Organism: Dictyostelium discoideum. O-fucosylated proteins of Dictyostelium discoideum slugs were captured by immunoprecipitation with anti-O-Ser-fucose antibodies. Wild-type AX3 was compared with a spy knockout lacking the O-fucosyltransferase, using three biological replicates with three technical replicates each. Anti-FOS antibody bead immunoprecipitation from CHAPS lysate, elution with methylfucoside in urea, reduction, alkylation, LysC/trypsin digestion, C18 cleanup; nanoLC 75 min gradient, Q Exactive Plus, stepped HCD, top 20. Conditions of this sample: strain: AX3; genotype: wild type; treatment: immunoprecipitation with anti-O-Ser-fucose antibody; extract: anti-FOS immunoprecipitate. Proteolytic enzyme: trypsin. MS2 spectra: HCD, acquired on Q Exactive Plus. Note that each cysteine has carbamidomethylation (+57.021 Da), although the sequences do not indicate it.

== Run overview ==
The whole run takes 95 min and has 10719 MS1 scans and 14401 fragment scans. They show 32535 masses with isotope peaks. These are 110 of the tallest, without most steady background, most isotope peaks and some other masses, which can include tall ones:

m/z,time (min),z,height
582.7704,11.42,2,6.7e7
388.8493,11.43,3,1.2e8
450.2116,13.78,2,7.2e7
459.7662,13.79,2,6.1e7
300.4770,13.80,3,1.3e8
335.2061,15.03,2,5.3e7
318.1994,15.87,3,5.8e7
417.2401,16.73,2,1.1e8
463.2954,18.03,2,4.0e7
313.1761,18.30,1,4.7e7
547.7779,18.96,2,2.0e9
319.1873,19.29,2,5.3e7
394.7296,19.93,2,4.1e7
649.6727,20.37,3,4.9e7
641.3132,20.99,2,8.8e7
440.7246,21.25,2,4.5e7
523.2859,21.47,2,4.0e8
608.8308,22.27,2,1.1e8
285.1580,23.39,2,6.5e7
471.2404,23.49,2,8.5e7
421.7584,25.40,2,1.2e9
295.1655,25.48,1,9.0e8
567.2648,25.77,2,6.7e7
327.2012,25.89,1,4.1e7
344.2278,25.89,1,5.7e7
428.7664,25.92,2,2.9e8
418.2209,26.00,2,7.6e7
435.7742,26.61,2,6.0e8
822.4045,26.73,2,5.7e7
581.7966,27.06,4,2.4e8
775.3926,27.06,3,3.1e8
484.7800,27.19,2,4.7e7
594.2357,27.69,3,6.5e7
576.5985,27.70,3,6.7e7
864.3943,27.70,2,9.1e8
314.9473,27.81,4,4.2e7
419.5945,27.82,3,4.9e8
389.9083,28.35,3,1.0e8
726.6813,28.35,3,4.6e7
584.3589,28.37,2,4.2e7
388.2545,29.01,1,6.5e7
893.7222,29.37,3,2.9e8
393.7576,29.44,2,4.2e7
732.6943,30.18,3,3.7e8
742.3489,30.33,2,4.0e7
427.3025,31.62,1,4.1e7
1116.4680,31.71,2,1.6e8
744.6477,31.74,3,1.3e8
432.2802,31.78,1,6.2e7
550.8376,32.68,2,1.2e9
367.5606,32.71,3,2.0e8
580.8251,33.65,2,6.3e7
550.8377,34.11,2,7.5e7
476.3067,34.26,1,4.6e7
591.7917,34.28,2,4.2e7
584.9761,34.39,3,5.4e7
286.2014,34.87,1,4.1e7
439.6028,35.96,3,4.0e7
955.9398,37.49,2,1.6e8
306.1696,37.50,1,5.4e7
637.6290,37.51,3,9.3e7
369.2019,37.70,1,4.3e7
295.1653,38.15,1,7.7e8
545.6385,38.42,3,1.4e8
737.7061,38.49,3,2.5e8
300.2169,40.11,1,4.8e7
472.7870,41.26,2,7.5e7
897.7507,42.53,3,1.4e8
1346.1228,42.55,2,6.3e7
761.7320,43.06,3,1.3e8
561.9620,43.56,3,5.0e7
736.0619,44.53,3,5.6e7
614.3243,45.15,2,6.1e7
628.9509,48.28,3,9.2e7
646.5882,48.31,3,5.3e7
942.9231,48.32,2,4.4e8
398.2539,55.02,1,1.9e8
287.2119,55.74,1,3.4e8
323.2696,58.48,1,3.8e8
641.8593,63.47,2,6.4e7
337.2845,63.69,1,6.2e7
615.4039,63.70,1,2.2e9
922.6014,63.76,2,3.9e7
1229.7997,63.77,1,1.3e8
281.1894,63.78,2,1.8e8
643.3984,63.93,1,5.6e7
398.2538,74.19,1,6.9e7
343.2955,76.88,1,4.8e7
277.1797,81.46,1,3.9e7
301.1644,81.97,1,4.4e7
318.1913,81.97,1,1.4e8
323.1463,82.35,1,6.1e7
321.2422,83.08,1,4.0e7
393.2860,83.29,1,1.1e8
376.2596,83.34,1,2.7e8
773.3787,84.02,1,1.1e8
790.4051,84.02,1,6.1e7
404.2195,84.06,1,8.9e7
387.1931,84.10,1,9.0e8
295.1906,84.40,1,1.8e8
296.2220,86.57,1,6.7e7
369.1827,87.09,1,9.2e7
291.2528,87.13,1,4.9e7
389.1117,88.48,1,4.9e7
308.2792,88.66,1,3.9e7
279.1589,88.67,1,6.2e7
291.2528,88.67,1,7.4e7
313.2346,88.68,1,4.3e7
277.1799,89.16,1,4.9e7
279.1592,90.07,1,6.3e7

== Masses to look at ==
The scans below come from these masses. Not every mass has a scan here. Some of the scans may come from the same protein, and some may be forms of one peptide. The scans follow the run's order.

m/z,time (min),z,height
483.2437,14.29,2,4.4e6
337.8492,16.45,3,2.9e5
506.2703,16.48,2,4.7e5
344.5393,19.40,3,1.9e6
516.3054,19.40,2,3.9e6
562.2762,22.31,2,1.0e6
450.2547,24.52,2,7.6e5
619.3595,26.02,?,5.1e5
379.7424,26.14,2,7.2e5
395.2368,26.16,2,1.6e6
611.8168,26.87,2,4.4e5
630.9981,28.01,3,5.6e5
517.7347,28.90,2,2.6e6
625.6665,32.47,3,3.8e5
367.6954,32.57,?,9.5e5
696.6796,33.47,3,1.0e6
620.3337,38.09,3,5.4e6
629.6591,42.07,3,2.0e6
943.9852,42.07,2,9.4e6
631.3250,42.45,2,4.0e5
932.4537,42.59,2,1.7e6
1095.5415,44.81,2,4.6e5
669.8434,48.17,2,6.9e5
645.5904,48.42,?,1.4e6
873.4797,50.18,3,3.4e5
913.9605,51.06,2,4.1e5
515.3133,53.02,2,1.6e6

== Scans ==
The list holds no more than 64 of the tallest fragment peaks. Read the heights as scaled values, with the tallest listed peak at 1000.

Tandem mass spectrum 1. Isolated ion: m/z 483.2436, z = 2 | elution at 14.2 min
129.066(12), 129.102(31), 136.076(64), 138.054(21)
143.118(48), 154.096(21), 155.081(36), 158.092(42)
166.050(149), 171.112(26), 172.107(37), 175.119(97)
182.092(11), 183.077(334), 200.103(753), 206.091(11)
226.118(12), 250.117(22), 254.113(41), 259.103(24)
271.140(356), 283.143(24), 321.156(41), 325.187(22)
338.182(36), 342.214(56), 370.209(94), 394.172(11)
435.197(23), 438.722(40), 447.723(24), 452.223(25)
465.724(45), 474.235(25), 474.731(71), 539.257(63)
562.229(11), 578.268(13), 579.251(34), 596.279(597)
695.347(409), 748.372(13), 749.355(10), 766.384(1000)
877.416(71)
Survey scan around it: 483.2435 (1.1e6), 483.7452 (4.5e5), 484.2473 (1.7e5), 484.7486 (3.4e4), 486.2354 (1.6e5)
Top hit: AQAVGSNYR
Match confidence: very strong
Fragment assignments: y1 at 175.119 | y2 at 338.182 | y3 at 452.223 | y4 at 539.257 | y5 at 596.279 | y6 at 695.347 | y7 at 766.384 | y8²⁺ at 447.723 | b2 at 200.103 | b3 at 271.140 | b4 at 370.209 | y1-NH3 at 158.092 | y2-NH3 at 321.156 | y3-NH3 at 435.197 | y5-H2O at 578.268 | y5-NH3 at 579.251 | y7-H2O at 748.372 | y7-NH3 at 749.355 | y8-NH3 at 877.416 | y8-H2O²⁺ at 438.722 | b2-H2O at 182.092 | b2-NH3 at 183.077 | b3-NH3 at 254.113 | a2 at 172.107 | a4 at 342.214 | prec-H2O²⁺ at 474.235 | prec-NH3²⁺ at 474.731 | int(AV-CO) at 143.118 | int(AV) at 171.112 | int(GSN) at 259.103 | Y immonium at 136.076

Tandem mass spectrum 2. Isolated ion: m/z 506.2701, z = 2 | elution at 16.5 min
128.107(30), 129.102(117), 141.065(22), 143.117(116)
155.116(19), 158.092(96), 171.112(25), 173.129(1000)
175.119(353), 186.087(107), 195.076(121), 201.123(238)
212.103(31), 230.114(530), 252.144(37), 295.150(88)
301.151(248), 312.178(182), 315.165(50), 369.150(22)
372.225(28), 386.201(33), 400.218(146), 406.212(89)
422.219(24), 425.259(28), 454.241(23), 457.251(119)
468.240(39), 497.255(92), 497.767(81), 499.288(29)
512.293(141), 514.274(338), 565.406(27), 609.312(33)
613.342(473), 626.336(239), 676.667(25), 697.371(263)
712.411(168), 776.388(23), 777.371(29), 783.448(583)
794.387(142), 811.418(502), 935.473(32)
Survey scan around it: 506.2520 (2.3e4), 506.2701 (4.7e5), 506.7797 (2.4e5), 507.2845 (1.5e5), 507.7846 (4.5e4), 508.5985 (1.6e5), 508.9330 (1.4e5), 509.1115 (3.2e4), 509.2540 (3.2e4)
Top hit: SLNANSIHR
Match confidence: very strong
Fragment assignments: y1 at 175.119 | y2 at 312.178 | y3 at 425.259 | y4 at 512.293 | y5 at 626.336 | y6 at 697.371 | y7 at 811.418 | y7²⁺ at 406.212 | b2 at 201.123 | b3 at 315.165 | b4 at 386.201 | y1-NH3 at 158.092 | y2-NH3 at 295.150 | y5-NH3 at 609.312 | y7-NH3 at 794.387 | y8-NH3²⁺ at 454.241 | a2 at 173.129 | int(NA) at 186.087
Likely also present: TQAVVGPNAR, 2+, precursor 506.78. Ions: b2 at 230.114 | b3 at 301.151 | b4 at 400.218 | y4 at 457.251 | b5 at 499.288 | y5 at 514.274 | y6 at 613.342 | y7 at 712.411 | y8 at 783.448

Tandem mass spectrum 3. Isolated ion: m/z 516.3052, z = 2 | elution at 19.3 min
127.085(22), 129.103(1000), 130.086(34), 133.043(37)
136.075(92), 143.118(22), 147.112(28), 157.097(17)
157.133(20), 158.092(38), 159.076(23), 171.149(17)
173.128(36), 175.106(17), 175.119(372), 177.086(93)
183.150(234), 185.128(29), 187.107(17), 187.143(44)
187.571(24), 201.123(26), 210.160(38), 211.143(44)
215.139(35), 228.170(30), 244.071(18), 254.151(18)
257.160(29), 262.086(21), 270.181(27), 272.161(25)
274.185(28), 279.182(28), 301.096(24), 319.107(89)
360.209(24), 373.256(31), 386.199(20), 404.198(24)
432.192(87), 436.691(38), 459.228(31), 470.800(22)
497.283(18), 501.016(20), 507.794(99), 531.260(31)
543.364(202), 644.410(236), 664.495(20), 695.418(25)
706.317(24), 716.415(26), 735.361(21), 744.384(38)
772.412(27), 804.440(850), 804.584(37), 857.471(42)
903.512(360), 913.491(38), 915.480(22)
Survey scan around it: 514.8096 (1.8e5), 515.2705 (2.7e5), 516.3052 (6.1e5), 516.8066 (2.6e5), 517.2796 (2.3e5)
Top hit: KVCTGLVVR
Match confidence: very strong
Fragment assignments: y1 at 175.119 | y2 at 274.185 | y3 at 373.256 | y5 at 543.364 | y6 at 644.410 | y7 at 804.440 | y8 at 903.512 | b2 at 228.170 | y1-NH3 at 158.092 | y2-NH3 at 257.160 | b2-H2O at 210.160 | b2-NH3 at 211.143 | a3 at 360.209 | prec-NH3²⁺ at 507.794 | int(TG) at 159.076 | int(TGL-H2O) at 254.151 | int(CT) at 262.086 | int(GLV) at 270.181 | int(TGL) at 272.161 | int(CTG-H2O) at 301.096 | int(CTG) at 319.107 | int(CTGL) at 432.192 | C(cam) immonium at 133.043

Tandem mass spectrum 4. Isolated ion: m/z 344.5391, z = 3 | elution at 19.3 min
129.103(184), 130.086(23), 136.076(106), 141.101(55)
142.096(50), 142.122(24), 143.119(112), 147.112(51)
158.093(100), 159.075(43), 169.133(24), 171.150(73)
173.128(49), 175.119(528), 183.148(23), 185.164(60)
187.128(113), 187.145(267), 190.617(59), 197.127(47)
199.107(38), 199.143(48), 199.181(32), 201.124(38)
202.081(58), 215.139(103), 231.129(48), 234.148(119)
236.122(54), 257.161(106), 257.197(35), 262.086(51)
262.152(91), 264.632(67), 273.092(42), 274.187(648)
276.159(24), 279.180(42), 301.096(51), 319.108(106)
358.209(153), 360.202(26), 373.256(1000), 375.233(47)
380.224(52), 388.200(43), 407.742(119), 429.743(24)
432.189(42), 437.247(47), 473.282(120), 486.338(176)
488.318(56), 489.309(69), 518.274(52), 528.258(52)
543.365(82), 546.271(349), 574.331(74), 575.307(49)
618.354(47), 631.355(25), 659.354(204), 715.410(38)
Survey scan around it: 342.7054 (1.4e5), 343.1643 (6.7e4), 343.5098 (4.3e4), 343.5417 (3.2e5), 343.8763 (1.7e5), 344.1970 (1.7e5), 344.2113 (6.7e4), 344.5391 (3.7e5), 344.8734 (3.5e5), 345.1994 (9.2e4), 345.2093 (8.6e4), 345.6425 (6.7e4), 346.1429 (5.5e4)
The same neutral mass as scan 3, in a different charge state and at about the same time. Shared peaks include that scan's y1, y2, y3 and y5.
Top hit: KVCTGLVVR
Match confidence: very strong
Fragment assignments: y1 at 175.119 | y2 at 274.187 | y3 at 373.256 | y4 at 486.338 | y5 at 543.365 | b3 at 388.200 | b5 at 546.271 | b6 at 659.354 | y1-NH3 at 158.093 | y2-NH3 at 257.161 | b4-H2O²⁺ at 236.122 | b5-H2O at 528.258 | b5-H2O²⁺ at 264.632 | a3 at 360.202 | a5 at 518.274 | a6 at 631.355 | int(TG) at 159.075 | int(VV-CO) at 171.150 | int(VV) at 199.143 | int(CT) at 262.086 | int(CTG-H2O) at 301.096 | int(CTG) at 319.108 | int(CTGL) at 432.189

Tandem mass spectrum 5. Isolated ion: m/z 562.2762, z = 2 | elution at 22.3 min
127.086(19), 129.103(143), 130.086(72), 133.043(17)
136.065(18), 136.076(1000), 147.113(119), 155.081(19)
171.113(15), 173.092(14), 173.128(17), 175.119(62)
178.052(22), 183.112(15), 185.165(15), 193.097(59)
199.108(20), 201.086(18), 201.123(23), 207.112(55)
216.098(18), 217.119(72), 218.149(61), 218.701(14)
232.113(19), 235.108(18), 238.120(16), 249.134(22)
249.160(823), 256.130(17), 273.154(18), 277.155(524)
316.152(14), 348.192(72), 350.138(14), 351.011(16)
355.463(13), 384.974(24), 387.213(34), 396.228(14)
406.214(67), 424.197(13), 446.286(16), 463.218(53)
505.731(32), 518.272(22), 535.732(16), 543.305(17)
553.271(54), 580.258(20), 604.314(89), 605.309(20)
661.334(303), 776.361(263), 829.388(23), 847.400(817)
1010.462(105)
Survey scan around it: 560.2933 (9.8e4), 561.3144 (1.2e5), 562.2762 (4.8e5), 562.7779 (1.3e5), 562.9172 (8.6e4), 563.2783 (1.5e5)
Top hit: LYADGPTCVK
Match confidence: very strong
Fragment assignments: y1 at 147.113 | y3 at 406.214 | y5 at 604.314 | y6 at 661.334 | y7 at 776.361 | y8 at 847.400 | y9 at 1010.462 | y9²⁺ at 505.731 | b2 at 277.155 | b3 at 348.192 | b4 at 463.218 | y1-H2O at 129.103 | y1-NH3 at 130.086 | y8-H2O at 829.388 | a2 at 249.160 | prec-H2O²⁺ at 553.271 | int(GP-CO) at 127.086 | int(GP) at 155.081 | int(PT-CO) at 171.113 | int(PT) at 199.108 | int(YA-CO) at 207.112 | int(YA) at 235.108 | int(GPT-H2O) at 238.120 | int(GPT) at 256.130 | C(cam) immonium at 133.043 | Y immonium at 136.076

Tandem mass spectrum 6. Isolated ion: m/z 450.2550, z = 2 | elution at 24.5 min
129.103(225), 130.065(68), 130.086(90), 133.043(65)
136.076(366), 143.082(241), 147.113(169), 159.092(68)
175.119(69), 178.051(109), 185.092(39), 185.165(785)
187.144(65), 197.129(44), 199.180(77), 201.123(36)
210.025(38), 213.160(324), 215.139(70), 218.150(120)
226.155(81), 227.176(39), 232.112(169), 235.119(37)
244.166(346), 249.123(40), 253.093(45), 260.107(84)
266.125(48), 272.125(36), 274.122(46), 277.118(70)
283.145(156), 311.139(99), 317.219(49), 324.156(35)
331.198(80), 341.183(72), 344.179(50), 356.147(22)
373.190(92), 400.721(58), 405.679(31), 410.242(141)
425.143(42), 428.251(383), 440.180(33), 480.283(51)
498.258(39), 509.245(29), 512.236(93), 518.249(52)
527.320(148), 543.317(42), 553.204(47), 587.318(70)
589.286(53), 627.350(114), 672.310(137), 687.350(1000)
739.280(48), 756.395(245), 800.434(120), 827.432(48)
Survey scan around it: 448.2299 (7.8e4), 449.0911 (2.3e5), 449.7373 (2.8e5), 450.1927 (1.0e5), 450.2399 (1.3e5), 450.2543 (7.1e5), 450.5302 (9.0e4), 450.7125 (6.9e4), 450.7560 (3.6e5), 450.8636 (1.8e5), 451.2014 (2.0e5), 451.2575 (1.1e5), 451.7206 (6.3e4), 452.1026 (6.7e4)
Top hit: VICVPSPK
Match confidence: very strong
Fragment assignments: y1 at 147.113 | y2 at 244.166 | y3 at 331.198 | y4 at 428.251 | y5 at 527.320 | y6 at 687.350 | y6²⁺ at 344.179 | y7 at 800.434 | y7²⁺ at 400.721 | b2 at 213.160 | b3 at 373.190 | y1-H2O at 129.103 | y1-NH3 at 130.086 | y2-H2O at 226.155 | y4-H2O at 410.242 | a2 at 185.165 | int(PS) at 185.092 | int(VP) at 197.129 | int(CV-CO) at 232.112 | int(CV) at 260.107 | int(IC) at 274.122 | C(cam) immonium at 133.043

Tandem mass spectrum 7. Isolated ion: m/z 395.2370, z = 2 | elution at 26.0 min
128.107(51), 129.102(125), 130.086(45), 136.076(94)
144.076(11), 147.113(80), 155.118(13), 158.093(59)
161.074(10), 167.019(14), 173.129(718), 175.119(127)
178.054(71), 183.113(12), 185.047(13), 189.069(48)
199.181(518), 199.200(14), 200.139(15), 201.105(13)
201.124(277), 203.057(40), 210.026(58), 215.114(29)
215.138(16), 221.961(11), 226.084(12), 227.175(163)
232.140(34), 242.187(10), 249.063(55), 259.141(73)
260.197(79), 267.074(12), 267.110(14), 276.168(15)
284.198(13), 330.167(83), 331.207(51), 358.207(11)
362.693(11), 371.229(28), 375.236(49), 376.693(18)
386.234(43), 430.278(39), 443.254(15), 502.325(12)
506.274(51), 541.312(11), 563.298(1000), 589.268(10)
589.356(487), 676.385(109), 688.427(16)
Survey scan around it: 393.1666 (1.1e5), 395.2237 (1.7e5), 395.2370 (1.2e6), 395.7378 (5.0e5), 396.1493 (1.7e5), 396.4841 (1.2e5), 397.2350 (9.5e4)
Top hit: LIGMVTR
Match confidence: strong
Fragment assignments: y1 at 175.119 | y2 at 276.168 | y3 at 375.236 | y4 at 506.274 | y5 at 563.298 | y6 at 676.385 | b2 at 227.175 | b3 at 284.198 | y1-NH3 at 158.093 | y2-NH3 at 259.141 | y3-NH3 at 358.207 | a2 at 199.181 | prec-H2O²⁺ at 386.234 | int(GM-CO) at 161.074 | int(VT-CO) at 173.129 | int(VT-H2O) at 183.113 | int(GM) at 189.069 | int(VT) at 201.124

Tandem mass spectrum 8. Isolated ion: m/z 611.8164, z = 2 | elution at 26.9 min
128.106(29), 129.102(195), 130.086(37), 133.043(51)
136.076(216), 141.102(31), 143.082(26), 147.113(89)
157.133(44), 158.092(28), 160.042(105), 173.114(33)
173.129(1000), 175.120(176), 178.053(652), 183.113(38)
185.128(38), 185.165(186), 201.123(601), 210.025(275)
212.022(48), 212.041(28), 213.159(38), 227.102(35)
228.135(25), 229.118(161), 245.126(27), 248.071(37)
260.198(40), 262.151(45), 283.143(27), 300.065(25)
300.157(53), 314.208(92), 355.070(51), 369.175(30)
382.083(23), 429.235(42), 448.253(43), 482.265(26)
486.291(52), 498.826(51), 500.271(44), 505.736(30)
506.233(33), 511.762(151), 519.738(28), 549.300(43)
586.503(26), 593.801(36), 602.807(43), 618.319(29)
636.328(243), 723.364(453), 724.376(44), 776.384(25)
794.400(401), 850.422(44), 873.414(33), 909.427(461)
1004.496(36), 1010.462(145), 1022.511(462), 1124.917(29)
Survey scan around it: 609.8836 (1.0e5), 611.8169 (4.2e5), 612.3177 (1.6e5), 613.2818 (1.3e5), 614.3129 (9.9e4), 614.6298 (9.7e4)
Top hit: SILDASSTSVSR
Match confidence: very strong
Fragment assignments: y1 at 175.120 | y2 at 262.151 | y4 at 448.253 | y5 at 549.300 | y6 at 636.328 | y7 at 723.364 | y8 at 794.400 | y9 at 909.427 | y10 at 1022.511 | y10²⁺ at 511.762 | b2 at 201.123 | b3 at 314.208 | b4 at 429.235 | b5 at 500.271 | y1-NH3 at 158.092 | y2-NH3 at 245.126 | y6-H2O at 618.319 | y8-H2O at 776.384 | y10-H2O at 1004.496 | b2-H2O at 183.113 | b5-H2O at 482.265 | a2 at 173.129 | prec-H2O²⁺ at 602.807 | int(LD) at 229.118 | int(LDA) at 300.157

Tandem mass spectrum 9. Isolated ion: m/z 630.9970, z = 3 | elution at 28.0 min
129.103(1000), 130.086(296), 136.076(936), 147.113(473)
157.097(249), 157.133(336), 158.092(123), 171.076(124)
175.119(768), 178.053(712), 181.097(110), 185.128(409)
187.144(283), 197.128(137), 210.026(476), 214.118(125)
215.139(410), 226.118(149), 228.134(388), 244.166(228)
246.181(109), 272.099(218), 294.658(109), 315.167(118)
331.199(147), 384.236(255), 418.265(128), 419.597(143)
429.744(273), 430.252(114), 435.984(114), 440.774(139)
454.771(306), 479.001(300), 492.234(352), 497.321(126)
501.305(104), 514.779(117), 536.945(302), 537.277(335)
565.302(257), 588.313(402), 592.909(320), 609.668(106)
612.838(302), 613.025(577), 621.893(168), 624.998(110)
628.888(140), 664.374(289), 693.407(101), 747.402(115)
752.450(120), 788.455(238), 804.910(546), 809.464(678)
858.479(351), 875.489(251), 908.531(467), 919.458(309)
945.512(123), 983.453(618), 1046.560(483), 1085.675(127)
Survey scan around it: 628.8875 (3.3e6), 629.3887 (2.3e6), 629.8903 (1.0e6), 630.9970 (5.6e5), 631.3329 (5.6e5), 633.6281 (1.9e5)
Top hit: LNRLPSAGVGDM[Oxidation]VM[Oxidation]ATVK
Match confidence: very strong
Fragment assignments: y1 at 147.113 | y2 at 246.181 | y4 at 418.265 | y5 at 565.302 | y6 at 664.374 | y9 at 983.453 | y9²⁺ at 492.234 | b2 at 228.134 | b3 at 384.236 | b4 at 497.321 | b7 at 752.450 | b8 at 809.464 | b9 at 908.531 | b9²⁺ at 454.771 | y1-H2O at 129.103 | y1-NH3 at 130.086 | y5-CH4SO at 501.305 | y9-CH4SO at 919.458 | prec-CH4SO³⁺ at 609.668 | prec-H2O³⁺ at 624.998 | int(GVG) at 214.118 | int(SAGV) at 315.167

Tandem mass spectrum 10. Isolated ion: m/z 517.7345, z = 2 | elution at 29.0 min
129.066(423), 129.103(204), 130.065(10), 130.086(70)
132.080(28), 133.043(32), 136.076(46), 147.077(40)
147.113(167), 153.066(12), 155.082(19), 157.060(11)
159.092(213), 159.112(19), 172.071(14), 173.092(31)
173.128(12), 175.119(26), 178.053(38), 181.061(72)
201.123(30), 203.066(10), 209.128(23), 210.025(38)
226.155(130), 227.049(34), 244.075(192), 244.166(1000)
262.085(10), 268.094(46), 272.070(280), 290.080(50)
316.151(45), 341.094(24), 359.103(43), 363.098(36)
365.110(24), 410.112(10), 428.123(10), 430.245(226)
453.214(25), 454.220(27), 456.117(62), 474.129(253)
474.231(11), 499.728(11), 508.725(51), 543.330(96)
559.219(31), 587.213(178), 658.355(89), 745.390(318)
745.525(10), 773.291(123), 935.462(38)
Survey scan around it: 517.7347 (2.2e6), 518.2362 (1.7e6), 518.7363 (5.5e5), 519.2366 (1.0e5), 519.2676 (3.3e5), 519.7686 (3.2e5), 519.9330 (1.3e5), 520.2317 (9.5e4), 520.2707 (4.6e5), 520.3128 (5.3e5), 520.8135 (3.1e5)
Top hit: ECSDLWPK
Match confidence: very strong
Fragment assignments: y1 at 147.113 | y2 at 244.166 | y3 at 430.245 | y4 at 543.330 | y5 at 658.355 | y6 at 745.390 | y7²⁺ at 453.214 | b2 at 290.080 | y1-H2O at 129.103 | y1-NH3 at 130.086 | y2-H2O at 226.155 | b2-H2O at 272.070 | b3-H2O at 359.103 | b4-H2O at 474.129 | b5-H2O at 587.213 | b6-H2O at 773.291 | a2 at 262.085 | prec-H2O²⁺ at 508.725 | int(SD) at 203.066 | int(SDL) at 316.151 | int(CSD) at 363.098 | C(cam) immonium at 133.043 | W immonium at 159.092

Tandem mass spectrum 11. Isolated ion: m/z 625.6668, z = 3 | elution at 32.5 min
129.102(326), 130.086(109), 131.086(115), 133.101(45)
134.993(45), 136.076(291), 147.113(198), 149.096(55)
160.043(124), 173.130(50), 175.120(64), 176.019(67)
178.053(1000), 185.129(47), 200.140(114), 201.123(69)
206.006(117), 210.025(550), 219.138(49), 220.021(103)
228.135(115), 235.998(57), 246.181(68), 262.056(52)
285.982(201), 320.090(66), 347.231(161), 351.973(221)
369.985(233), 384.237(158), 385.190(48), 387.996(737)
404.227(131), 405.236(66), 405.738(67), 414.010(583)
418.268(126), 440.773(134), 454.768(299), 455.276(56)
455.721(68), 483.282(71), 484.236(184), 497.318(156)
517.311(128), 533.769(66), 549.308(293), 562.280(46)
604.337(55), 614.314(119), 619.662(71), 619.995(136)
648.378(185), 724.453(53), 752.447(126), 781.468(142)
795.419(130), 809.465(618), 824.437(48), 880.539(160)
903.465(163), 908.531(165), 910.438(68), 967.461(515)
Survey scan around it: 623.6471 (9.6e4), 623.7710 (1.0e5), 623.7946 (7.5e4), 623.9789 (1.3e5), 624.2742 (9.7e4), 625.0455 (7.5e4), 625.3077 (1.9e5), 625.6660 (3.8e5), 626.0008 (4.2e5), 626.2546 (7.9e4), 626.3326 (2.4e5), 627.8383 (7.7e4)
Against scan 9, this peptide measures about 15.99 Da lighter. The peaks in common include that scan's b4, b7, b8, b9, b9²⁺, y1, y2 and y4. Shifted by that mass, divided by the ion's charge: scan 9's y5 to 549.308, y6 to 648.378, y9 to 967.461, y9²⁺ to 484.236.
Top hit: LNRLPSAGVGDM[Oxidation]VMATVK
Match confidence: very strong
Fragment assignments: y1 at 147.113 | y2 at 246.181 | y3 at 347.231 | y4 at 418.268 | y5 at 549.308 | y6 at 648.378 | y7 at 795.419 | y8 at 910.438 | y8²⁺ at 455.721 | y9 at 967.461 | y9²⁺ at 484.236 | y10²⁺ at 533.769 | y11²⁺ at 562.280 | y16²⁺ at 824.437 | b2 at 228.135 | b3 at 384.237 | b4 at 497.318 | b7 at 752.447 | b8 at 809.465 | b8²⁺ at 405.236 | b9 at 908.531 | b9²⁺ at 454.768 | b10²⁺ at 483.282 | b12²⁺ at 614.314 | y1-H2O at 129.102 | y1-NH3 at 130.086 | y4-NH3²⁺ at 201.123 | y9-CH4SO at 903.465 | a2 at 200.140 | a7 at 724.453 | a8 at 781.468 | a9 at 880.539 | prec-CH4SO³⁺ at 604.337 | prec-H2O³⁺ at 619.662 | prec-NH3³⁺ at 619.995 | int(GDM[Oxidation]) at 320.090 | b8²⁺ M+1 at 405.738

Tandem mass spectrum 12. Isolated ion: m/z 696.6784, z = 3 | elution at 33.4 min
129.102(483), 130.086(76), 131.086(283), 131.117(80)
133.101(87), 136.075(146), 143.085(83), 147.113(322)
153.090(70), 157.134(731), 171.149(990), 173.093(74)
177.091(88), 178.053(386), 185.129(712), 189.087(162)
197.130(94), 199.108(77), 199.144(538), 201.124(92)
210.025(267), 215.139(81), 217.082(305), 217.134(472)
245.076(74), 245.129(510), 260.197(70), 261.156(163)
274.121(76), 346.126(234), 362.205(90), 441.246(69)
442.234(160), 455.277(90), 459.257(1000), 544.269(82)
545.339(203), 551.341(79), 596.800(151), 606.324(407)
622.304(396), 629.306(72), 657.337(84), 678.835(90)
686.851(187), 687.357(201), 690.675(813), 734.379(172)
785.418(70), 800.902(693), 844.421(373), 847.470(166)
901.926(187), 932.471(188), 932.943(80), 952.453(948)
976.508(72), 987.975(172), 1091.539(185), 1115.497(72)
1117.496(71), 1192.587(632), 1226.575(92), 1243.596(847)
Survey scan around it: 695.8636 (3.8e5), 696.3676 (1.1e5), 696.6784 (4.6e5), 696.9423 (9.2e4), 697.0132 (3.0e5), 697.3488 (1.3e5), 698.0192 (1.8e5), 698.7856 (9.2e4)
Top hit: LATDSPFLPENNEDRLEK
Match confidence: very strong
Fragment assignments: y1 at 147.113 | y4 at 545.339 | y10 at 1243.596 | y10²⁺ at 622.304 | y11²⁺ at 678.835 | y13²⁺ at 800.902 | y14²⁺ at 844.421 | y15²⁺ at 901.926 | y16²⁺ at 952.453 | y17²⁺ at 987.975 | b2 at 185.129 | y1-H2O at 129.102 | y1-NH3 at 130.086 | y10-NH3 at 1226.575 | a2 at 157.134 | prec-H2O³⁺ at 690.675

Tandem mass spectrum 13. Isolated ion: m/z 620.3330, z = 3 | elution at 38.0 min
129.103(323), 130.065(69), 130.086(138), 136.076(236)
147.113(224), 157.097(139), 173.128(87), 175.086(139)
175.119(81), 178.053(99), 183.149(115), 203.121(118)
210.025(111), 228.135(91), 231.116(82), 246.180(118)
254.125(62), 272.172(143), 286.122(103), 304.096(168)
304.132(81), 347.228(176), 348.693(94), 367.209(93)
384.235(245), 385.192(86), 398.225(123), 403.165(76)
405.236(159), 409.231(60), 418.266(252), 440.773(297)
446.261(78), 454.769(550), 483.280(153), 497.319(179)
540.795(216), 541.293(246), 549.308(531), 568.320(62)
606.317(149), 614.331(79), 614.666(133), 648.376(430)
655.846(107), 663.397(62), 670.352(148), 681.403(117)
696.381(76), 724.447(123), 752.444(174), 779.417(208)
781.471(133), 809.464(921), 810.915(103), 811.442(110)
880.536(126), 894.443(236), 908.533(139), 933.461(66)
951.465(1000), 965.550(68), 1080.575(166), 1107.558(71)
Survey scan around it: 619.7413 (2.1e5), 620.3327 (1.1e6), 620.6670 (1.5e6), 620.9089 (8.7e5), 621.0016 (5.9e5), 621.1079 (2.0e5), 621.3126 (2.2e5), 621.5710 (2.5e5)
Against scan 11, this peptide measures about 16.00 Da lighter. The peaks in common include scan 11's b9²⁺, b10²⁺, y1, y2, y3, y4, y5 and y6. Moved by the same mass, divided by the ion's charge: scan 11's b12²⁺ to 606.317, y7 to 779.417, y8 to 894.443, y9 to 951.465.
Top hit: LNRLPSAGVGDMVMATVK
Match confidence: very strong
Fragment assignments: y1 at 147.113 | y2 at 246.180 | y3 at 347.228 | y4 at 418.266 | y5 at 549.308 | y6 at 648.376 | y7 at 779.417 | y8 at 894.443 | y9 at 951.465 | y11 at 1107.558 | b2 at 228.135 | b3 at 384.235 | b4 at 497.319 | b6 at 681.403 | b7 at 752.444 | b8 at 809.464 | b8²⁺ at 405.236 | b9 at 908.533 | b9²⁺ at 454.769 | b10 at 965.550 | b10²⁺ at 483.280 | b11 at 1080.575 | b11²⁺ at 540.795 | b12²⁺ at 606.317 | b13²⁺ at 655.846 | y1-H2O at 129.103 | y1-NH3 at 130.086 | y9-H2O at 933.461 | b3-NH3 at 367.209 | b6-H2O at 663.397 | b9-NH3²⁺ at 446.261 | a7 at 724.447 | a8 at 781.471 | a9 at 880.536 | prec-H2O³⁺ at 614.331 | prec-NH3³⁺ at 614.666 | int(GV) at 157.097 | int(MV-CO) at 203.121 | int(MV) at 231.116 | int(MAT-H2O) at 286.122 | int(GDM) at 304.096 | int(MAT) at 304.132 | int(VGDM) at 403.165 | b11²⁺ M+1 at 541.293

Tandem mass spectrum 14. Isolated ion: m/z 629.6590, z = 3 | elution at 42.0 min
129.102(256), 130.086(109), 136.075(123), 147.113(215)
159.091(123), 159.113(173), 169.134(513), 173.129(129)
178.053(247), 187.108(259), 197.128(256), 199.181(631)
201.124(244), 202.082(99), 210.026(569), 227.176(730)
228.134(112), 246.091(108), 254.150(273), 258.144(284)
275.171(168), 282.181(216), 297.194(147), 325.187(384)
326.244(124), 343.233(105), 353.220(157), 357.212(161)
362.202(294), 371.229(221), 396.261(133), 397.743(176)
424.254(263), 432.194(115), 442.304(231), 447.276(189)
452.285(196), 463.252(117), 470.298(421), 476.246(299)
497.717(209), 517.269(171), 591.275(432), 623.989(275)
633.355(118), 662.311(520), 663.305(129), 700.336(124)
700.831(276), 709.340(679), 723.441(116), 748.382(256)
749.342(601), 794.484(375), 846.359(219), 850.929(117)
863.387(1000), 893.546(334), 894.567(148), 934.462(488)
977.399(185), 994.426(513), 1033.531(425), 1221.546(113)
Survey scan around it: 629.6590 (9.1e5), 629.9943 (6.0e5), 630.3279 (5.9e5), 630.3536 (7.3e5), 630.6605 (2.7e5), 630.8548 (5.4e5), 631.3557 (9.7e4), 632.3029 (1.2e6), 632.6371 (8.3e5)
Top hit: VSLGLPVGAVMNSADNSGAK
Match confidence: very strong
Fragment assignments: y1 at 147.113 | y3 at 275.171 | y4 at 362.202 | y5 at 476.246 | y6 at 591.275 | y7 at 662.311 | y8 at 749.342 | y9 at 863.387 | y9²⁺ at 432.194 | y10 at 994.426 | y10²⁺ at 497.717 | y13 at 1221.546 | y15²⁺ at 709.340 | y18²⁺ at 850.929 | b2 at 187.108 | b4 at 357.212 | b5 at 470.298 | b8 at 723.441 | b9 at 794.484 | b10 at 893.546 | y1-H2O at 129.102 | y1-NH3 at 130.086 | y2-NH3 at 201.124 | y3-NH3 at 258.144 | y9-NH3 at 846.359 | y10-NH3 at 977.399 | y15-H2O²⁺ at 700.336 | y15-NH3²⁺ at 700.831 | b3-H2O at 282.181 | b5-H2O at 452.285 | a2 at 159.113 | a5 at 442.304 | prec-NH3³⁺ at 623.989 | int(PV-CO) at 169.134 | int(PV) at 197.128 | int(NS) at 202.082 | int(VGA) at 228.134 | int(MN) at 246.091 | int(PVG) at 254.150 | int(PVGA) at 325.187 | int(SLGL) at 371.229 | int(PVGAV) at 424.254
Likely also present: LLVWDGLTTNK, 2+, precursor 630.35. Ions: b2 at 227.176 | b3 at 326.244 | y4 at 463.252 | y6 at 633.355 | y7 at 748.382 | y8 at 934.462 | y9 at 1033.531

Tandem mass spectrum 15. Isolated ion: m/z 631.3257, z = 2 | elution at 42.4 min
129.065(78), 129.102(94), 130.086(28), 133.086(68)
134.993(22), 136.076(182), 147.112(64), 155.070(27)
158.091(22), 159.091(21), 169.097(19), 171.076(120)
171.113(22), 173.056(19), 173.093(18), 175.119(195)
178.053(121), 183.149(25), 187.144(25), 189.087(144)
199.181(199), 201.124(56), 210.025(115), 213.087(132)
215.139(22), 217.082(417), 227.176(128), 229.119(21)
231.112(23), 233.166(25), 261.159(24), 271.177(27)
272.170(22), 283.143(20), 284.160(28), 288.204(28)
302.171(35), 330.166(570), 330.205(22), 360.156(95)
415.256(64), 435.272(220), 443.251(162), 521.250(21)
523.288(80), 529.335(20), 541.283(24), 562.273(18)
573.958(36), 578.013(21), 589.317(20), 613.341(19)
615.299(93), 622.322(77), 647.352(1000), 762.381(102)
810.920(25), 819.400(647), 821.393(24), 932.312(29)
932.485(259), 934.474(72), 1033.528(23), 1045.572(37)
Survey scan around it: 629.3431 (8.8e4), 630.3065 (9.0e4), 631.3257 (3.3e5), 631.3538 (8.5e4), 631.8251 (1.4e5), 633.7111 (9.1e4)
Top hit: TDLLGDPDFIR
Match confidence: very strong
Fragment assignments: y1 at 175.119 | y2 at 288.204 | y3 at 435.272 | y5 at 647.352 | y6 at 762.381 | y7 at 819.400 | y8 at 932.485 | y9 at 1045.572 | y9²⁺ at 523.288 | b2 at 217.082 | b3 at 330.166 | b4 at 443.251 | b6 at 615.299 | y1-NH3 at 158.091 | y2-NH3 at 271.177 | a2 at 189.087 | a3 at 302.171 | a4 at 415.256 | prec-H2O²⁺ at 622.322 | int(LG) at 171.113 | int(GD) at 173.056 | int(LL-CO) at 199.181 | int(DL-CO) at 201.124 | int(DP) at 213.087 | int(LL) at 227.176 | int(DL) at 229.119 | int(FI-CO) at 233.166 | int(FI) at 261.159 | int(PDF) at 360.156

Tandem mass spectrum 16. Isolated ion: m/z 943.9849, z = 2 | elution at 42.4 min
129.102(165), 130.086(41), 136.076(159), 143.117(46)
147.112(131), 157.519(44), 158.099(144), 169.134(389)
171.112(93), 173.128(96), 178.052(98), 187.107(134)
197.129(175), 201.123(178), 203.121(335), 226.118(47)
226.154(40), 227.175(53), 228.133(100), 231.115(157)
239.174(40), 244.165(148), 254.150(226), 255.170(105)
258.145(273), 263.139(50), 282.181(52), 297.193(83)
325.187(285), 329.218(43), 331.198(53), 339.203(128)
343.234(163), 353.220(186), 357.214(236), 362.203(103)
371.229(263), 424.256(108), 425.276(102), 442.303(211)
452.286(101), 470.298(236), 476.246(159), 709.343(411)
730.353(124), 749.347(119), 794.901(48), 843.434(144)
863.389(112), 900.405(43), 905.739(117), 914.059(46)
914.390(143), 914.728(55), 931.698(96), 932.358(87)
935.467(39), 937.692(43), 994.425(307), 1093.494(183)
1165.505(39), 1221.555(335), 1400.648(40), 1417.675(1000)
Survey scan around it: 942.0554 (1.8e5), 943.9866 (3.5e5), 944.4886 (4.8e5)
Same neutral mass as scan 14, in a different charge state and at about the same time. The peaks in common include scan 14's y1, y4, y5, y8, y9, y10, y13 and y15²⁺.
Top hit: VSLGLPVGAVMNSADNSGAK
Match confidence: very strong
Fragment assignments: y1 at 147.112 | y4 at 362.203 | y5 at 476.246 | y8 at 749.347 | y9 at 863.389 | y10 at 994.425 | y11 at 1093.494 | y13 at 1221.555 | y15 at 1417.675 | y15²⁺ at 709.343 | b2 at 187.107 | b4 at 357.214 | b5 at 470.298 | y1-H2O at 129.102 | y1-NH3 at 130.086 | y2-NH3 at 201.123 | y3-NH3 at 258.145 | y15-NH3 at 1400.648 | b3-H2O at 282.181 | b4-H2O at 339.203 | b5-H2O at 452.286 | a4 at 329.218 | a5 at 442.303 | prec-NH3²⁺ at 935.467 | int(LG-CO) at 143.117 | int(PV-CO) at 169.134 | int(LG) at 171.112 | int(PV) at 197.129 | int(VM-CO) at 203.121 | int(VGA) at 228.133 | int(VM) at 231.115 | int(PVG) at 254.150 | int(PVGA) at 325.187 | int(SLGL) at 371.229 | int(PVGAV) at 424.256

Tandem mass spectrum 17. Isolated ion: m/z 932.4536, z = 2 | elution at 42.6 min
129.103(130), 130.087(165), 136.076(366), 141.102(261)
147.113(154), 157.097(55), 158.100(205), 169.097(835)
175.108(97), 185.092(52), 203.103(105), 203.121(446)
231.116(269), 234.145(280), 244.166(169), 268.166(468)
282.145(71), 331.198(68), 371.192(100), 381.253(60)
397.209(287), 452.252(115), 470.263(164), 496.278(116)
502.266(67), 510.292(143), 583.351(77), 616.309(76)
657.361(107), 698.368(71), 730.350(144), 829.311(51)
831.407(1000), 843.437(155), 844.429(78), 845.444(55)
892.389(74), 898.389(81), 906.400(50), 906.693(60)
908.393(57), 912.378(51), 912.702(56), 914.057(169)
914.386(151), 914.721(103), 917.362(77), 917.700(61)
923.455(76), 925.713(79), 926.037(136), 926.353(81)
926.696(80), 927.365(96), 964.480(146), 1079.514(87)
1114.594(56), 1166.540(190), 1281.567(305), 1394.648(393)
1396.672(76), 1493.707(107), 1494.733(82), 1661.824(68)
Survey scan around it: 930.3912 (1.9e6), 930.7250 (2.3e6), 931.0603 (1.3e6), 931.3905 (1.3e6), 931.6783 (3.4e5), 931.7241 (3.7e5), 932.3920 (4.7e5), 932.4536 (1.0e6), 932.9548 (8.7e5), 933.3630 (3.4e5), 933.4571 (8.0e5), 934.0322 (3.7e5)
Top hit: no confident match

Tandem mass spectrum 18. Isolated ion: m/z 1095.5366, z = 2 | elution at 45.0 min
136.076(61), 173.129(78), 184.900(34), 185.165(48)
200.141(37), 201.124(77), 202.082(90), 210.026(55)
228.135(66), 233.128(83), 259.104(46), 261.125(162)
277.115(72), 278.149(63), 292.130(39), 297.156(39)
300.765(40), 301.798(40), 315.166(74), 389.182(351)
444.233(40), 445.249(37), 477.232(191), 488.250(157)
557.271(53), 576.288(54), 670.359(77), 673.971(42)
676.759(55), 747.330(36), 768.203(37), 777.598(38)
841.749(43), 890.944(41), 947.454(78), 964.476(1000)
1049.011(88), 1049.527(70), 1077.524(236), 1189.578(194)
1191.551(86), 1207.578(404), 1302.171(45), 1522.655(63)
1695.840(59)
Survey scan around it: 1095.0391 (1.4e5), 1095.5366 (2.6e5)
Top hit: none found

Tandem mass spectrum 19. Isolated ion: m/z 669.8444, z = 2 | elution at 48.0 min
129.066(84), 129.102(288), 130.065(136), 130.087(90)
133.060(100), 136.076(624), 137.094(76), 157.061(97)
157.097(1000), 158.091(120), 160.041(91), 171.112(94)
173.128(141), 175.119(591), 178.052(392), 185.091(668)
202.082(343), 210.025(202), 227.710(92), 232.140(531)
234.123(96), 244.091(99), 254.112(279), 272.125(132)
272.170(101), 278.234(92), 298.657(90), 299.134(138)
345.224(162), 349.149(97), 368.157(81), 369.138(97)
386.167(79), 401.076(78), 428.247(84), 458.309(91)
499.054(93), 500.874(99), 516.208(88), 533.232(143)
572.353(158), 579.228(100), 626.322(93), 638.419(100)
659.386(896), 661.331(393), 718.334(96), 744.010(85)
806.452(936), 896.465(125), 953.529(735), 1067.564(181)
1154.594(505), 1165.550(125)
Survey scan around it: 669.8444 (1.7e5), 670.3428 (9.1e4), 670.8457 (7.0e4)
Top hit: SPSNFFSNLLGR
Match confidence: very strong
Fragment assignments: y1 at 175.119 | y2 at 232.140 | y3 at 345.224 | y4 at 458.309 | y5 at 572.353 | y6 at 659.386 | y7 at 806.452 | y8 at 953.529 | y9 at 1067.564 | y10 at 1154.594 | y11²⁺ at 626.322 | b2 at 185.091 | b3 at 272.125 | b4 at 386.167 | b5 at 533.232 | y1-NH3 at 158.091 | b3-H2O at 254.112 | b4-H2O at 368.157 | b4-NH3 at 369.138 | b5-NH3 at 516.208 | a2 at 157.097 | prec-NH3²⁺ at 661.331 | int(LG) at 171.112 | int(SN) at 202.082 | int(PSN) at 299.134 | int(SNF) at 349.149 | int(SNLL) at 428.247

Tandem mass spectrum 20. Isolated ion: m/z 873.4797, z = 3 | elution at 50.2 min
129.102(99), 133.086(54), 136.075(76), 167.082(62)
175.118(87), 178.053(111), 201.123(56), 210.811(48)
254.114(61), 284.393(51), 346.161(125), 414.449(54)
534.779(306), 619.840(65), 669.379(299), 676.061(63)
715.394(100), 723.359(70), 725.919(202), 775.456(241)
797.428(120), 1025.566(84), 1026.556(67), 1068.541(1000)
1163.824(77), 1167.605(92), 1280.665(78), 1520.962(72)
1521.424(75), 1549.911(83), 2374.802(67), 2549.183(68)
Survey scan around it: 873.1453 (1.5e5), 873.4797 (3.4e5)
Top hit: KIIDNIEQAVNVIVPSSPSNPLNR at M+1
Match confidence: strong
Fragment assignments: y1 at 175.118 | y7 at 797.428 | y10 at 1068.541 | y10²⁺ at 534.779 | y11 at 1167.605 | b9 at 1025.566 | b11²⁺ at 619.840 | b12²⁺ at 669.379 | b13²⁺ at 725.919 | b14 at 1549.911 | b14²⁺ at 775.456

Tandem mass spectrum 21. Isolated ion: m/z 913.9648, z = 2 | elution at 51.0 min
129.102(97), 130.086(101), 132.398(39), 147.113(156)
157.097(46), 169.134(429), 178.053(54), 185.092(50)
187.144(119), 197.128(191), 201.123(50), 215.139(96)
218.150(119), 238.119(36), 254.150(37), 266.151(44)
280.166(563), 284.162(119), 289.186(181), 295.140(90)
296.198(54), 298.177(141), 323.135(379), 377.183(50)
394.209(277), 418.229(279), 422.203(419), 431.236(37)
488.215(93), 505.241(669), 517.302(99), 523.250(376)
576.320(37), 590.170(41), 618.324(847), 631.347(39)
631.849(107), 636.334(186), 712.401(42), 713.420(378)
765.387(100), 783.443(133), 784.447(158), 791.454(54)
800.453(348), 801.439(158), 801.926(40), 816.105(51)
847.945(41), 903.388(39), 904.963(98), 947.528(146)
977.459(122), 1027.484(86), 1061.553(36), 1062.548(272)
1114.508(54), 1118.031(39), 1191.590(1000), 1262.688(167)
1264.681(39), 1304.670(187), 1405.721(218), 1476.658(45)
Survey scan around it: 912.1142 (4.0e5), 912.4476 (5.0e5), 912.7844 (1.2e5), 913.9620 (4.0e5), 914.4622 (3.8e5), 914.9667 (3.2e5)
Top hit: [Gln->pyro-Glu]-QNPVTIEDFSPVVEAAK
Match confidence: very strong
Fragment assignments: y1 at 147.113 | y2 at 218.150 | y3 at 289.186 | y4 at 418.229 | y5 at 517.302 | y7 at 713.420 | y8 at 800.453 | y9 at 947.528 | y10 at 1062.548 | y11 at 1191.590 | y12 at 1304.670 | y13 at 1405.721 | b3 at 323.135 | b4 at 422.203 | b5 at 523.250 | b6 at 636.334 | b7 at 765.387 | b9 at 1027.484 | b10 at 1114.508 | y1-H2O at 129.102 | y1-NH3 at 130.086 | y2-NH3 at 201.123 | b5-H2O at 505.241 | b6-H2O at 618.324 | a3 at 295.140 | a4 at 394.209 | prec-H2O²⁺ at 904.963 | int(SP-CO) at 157.097 | int(PV-CO) at 169.134 | int(SP) at 185.092 | int(TI-CO) at 187.144 | int(PV) at 197.128 | int(TI) at 215.139 | int(SPV-H2O) at 266.151 | int(PVT-H2O) at 280.166 | int(SPV) at 284.162 | int(PVV) at 296.198 | int(PVT) at 298.177

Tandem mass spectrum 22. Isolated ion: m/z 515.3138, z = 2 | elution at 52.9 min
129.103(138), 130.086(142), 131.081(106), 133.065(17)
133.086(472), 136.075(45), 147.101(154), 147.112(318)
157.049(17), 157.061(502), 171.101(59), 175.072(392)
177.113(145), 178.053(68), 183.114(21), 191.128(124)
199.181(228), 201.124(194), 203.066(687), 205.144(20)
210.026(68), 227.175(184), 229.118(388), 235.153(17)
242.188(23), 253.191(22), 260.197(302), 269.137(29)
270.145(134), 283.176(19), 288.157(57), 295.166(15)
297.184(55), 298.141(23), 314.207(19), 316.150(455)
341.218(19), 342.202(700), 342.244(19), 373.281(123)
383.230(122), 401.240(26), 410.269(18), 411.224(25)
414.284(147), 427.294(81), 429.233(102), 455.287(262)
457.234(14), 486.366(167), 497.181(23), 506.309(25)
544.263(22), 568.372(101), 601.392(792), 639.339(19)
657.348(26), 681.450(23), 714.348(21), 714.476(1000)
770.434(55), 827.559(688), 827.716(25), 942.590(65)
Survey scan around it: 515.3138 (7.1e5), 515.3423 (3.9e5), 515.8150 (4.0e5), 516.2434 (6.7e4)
Top hit: SDLLDLLIK
Match confidence: very strong
Fragment assignments: y1 at 147.112 | y2 at 260.197 | y3 at 373.281 | y4 at 486.366 | y5 at 601.392 | y6 at 714.476 | y7 at 827.559 | y7²⁺ at 414.284 | y8 at 942.590 | b2 at 203.066 | b3 at 316.150 | b4 at 429.233 | b5 at 544.263 | b6 at 657.348 | b7 at 770.434 | y1-H2O at 129.103 | y1-NH3 at 130.086 | y2-H2O at 242.188 | b3-H2O at 298.141 | b4-H2O at 411.224 | b6-H2O at 639.339 | a2 at 175.072 | a3 at 288.157 | a4 at 401.240 | prec-H2O²⁺ at 506.309 | int(LL-CO) at 199.181 | int(DL-CO) at 201.124 | int(LL) at 227.175 | int(DL) at 229.118 | int(DLL) at 342.202 | int(LLDL) at 455.287

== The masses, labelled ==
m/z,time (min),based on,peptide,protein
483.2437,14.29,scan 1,AQAVGSNYR,rpl23
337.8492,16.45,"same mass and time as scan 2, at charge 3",SLNANSIHR,DDB_G0289609
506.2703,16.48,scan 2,SLNANSIHR,DDB_G0289609
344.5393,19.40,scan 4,KVCTGLVVR,rpl23
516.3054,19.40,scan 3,KVCTGLVVR,rpl23
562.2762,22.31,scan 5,LYADGPTCVK,cotB
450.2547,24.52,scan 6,VICVPSPK,cotB
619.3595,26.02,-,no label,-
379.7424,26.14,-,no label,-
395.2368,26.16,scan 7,LIGMVTR,DDB_G0289609
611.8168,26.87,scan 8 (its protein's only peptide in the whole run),SILDASSTSVSR,DDB_G0288629 (rests on one peptide)
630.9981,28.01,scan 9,LNRLPSAGVGDM[Oxidation]VM[Oxidation]ATVK,rpl23
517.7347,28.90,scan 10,ECSDLWPK,rpl23
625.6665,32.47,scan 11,LNRLPSAGVGDM[Oxidation]VMATVK,rpl23
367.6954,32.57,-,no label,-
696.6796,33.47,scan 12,LATDSPFLPENNEDRLEK,DDB_G0289609
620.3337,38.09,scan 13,LNRLPSAGVGDMVMATVK,rpl23
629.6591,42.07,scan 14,VSLGLPVGAVMNSADNSGAK,rpl23
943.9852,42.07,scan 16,VSLGLPVGAVMNSADNSGAK,rpl23
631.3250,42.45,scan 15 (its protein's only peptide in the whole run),TDLLGDPDFIR,fcsA (rests on one peptide)
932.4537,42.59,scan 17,no label,-
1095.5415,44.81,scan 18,no label,-
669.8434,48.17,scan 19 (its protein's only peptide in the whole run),SPSNFFSNLLGR,Uncharacterized protein (Q54T55) (rests on one peptide)
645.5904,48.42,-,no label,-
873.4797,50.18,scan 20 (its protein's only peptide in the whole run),KIIDNIEQAVNVIVPSSPSNPLNR at M+1,Uncharacterized protein (Q54T55) (rests on one peptide)
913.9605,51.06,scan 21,[Gln->pyro-Glu]-QNPVTIEDFSPVVEAAK,DDB_G0289609
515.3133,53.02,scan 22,SDLLDLLIK,DDB_G0289609

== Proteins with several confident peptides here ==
- Scans 1, 3, 4, 9, 10, 11, 13, 14 and 16: 5 peptides of Large ribosomal subunit protein uL14 (rpl23, Q54G86). These scans cover residues 4-32, 46-63, 72-80 and 120-127 of its 136 residues.
- Scans 2, 7, 12, 21 and 22: 5 peptides of CBS domain-containing protein DDB_G0289609 (DDB_G0289609, Q54H97). These scans cover residues 28-36, 57-74, 86-102 and 121-136 of its 145 residues.
- Scans 5 and 6: 2 peptides of Spore coat protein SP70 (cotB, P15269). These scans cover residues 349-356 and 372-381 of its 537 residues.
- Scans 19 and 20: 2 peptides of Uncharacterized protein (DDB_G0281993, Q54T55). These scans cover residues 250-273 and 282-293 of its 348 residues.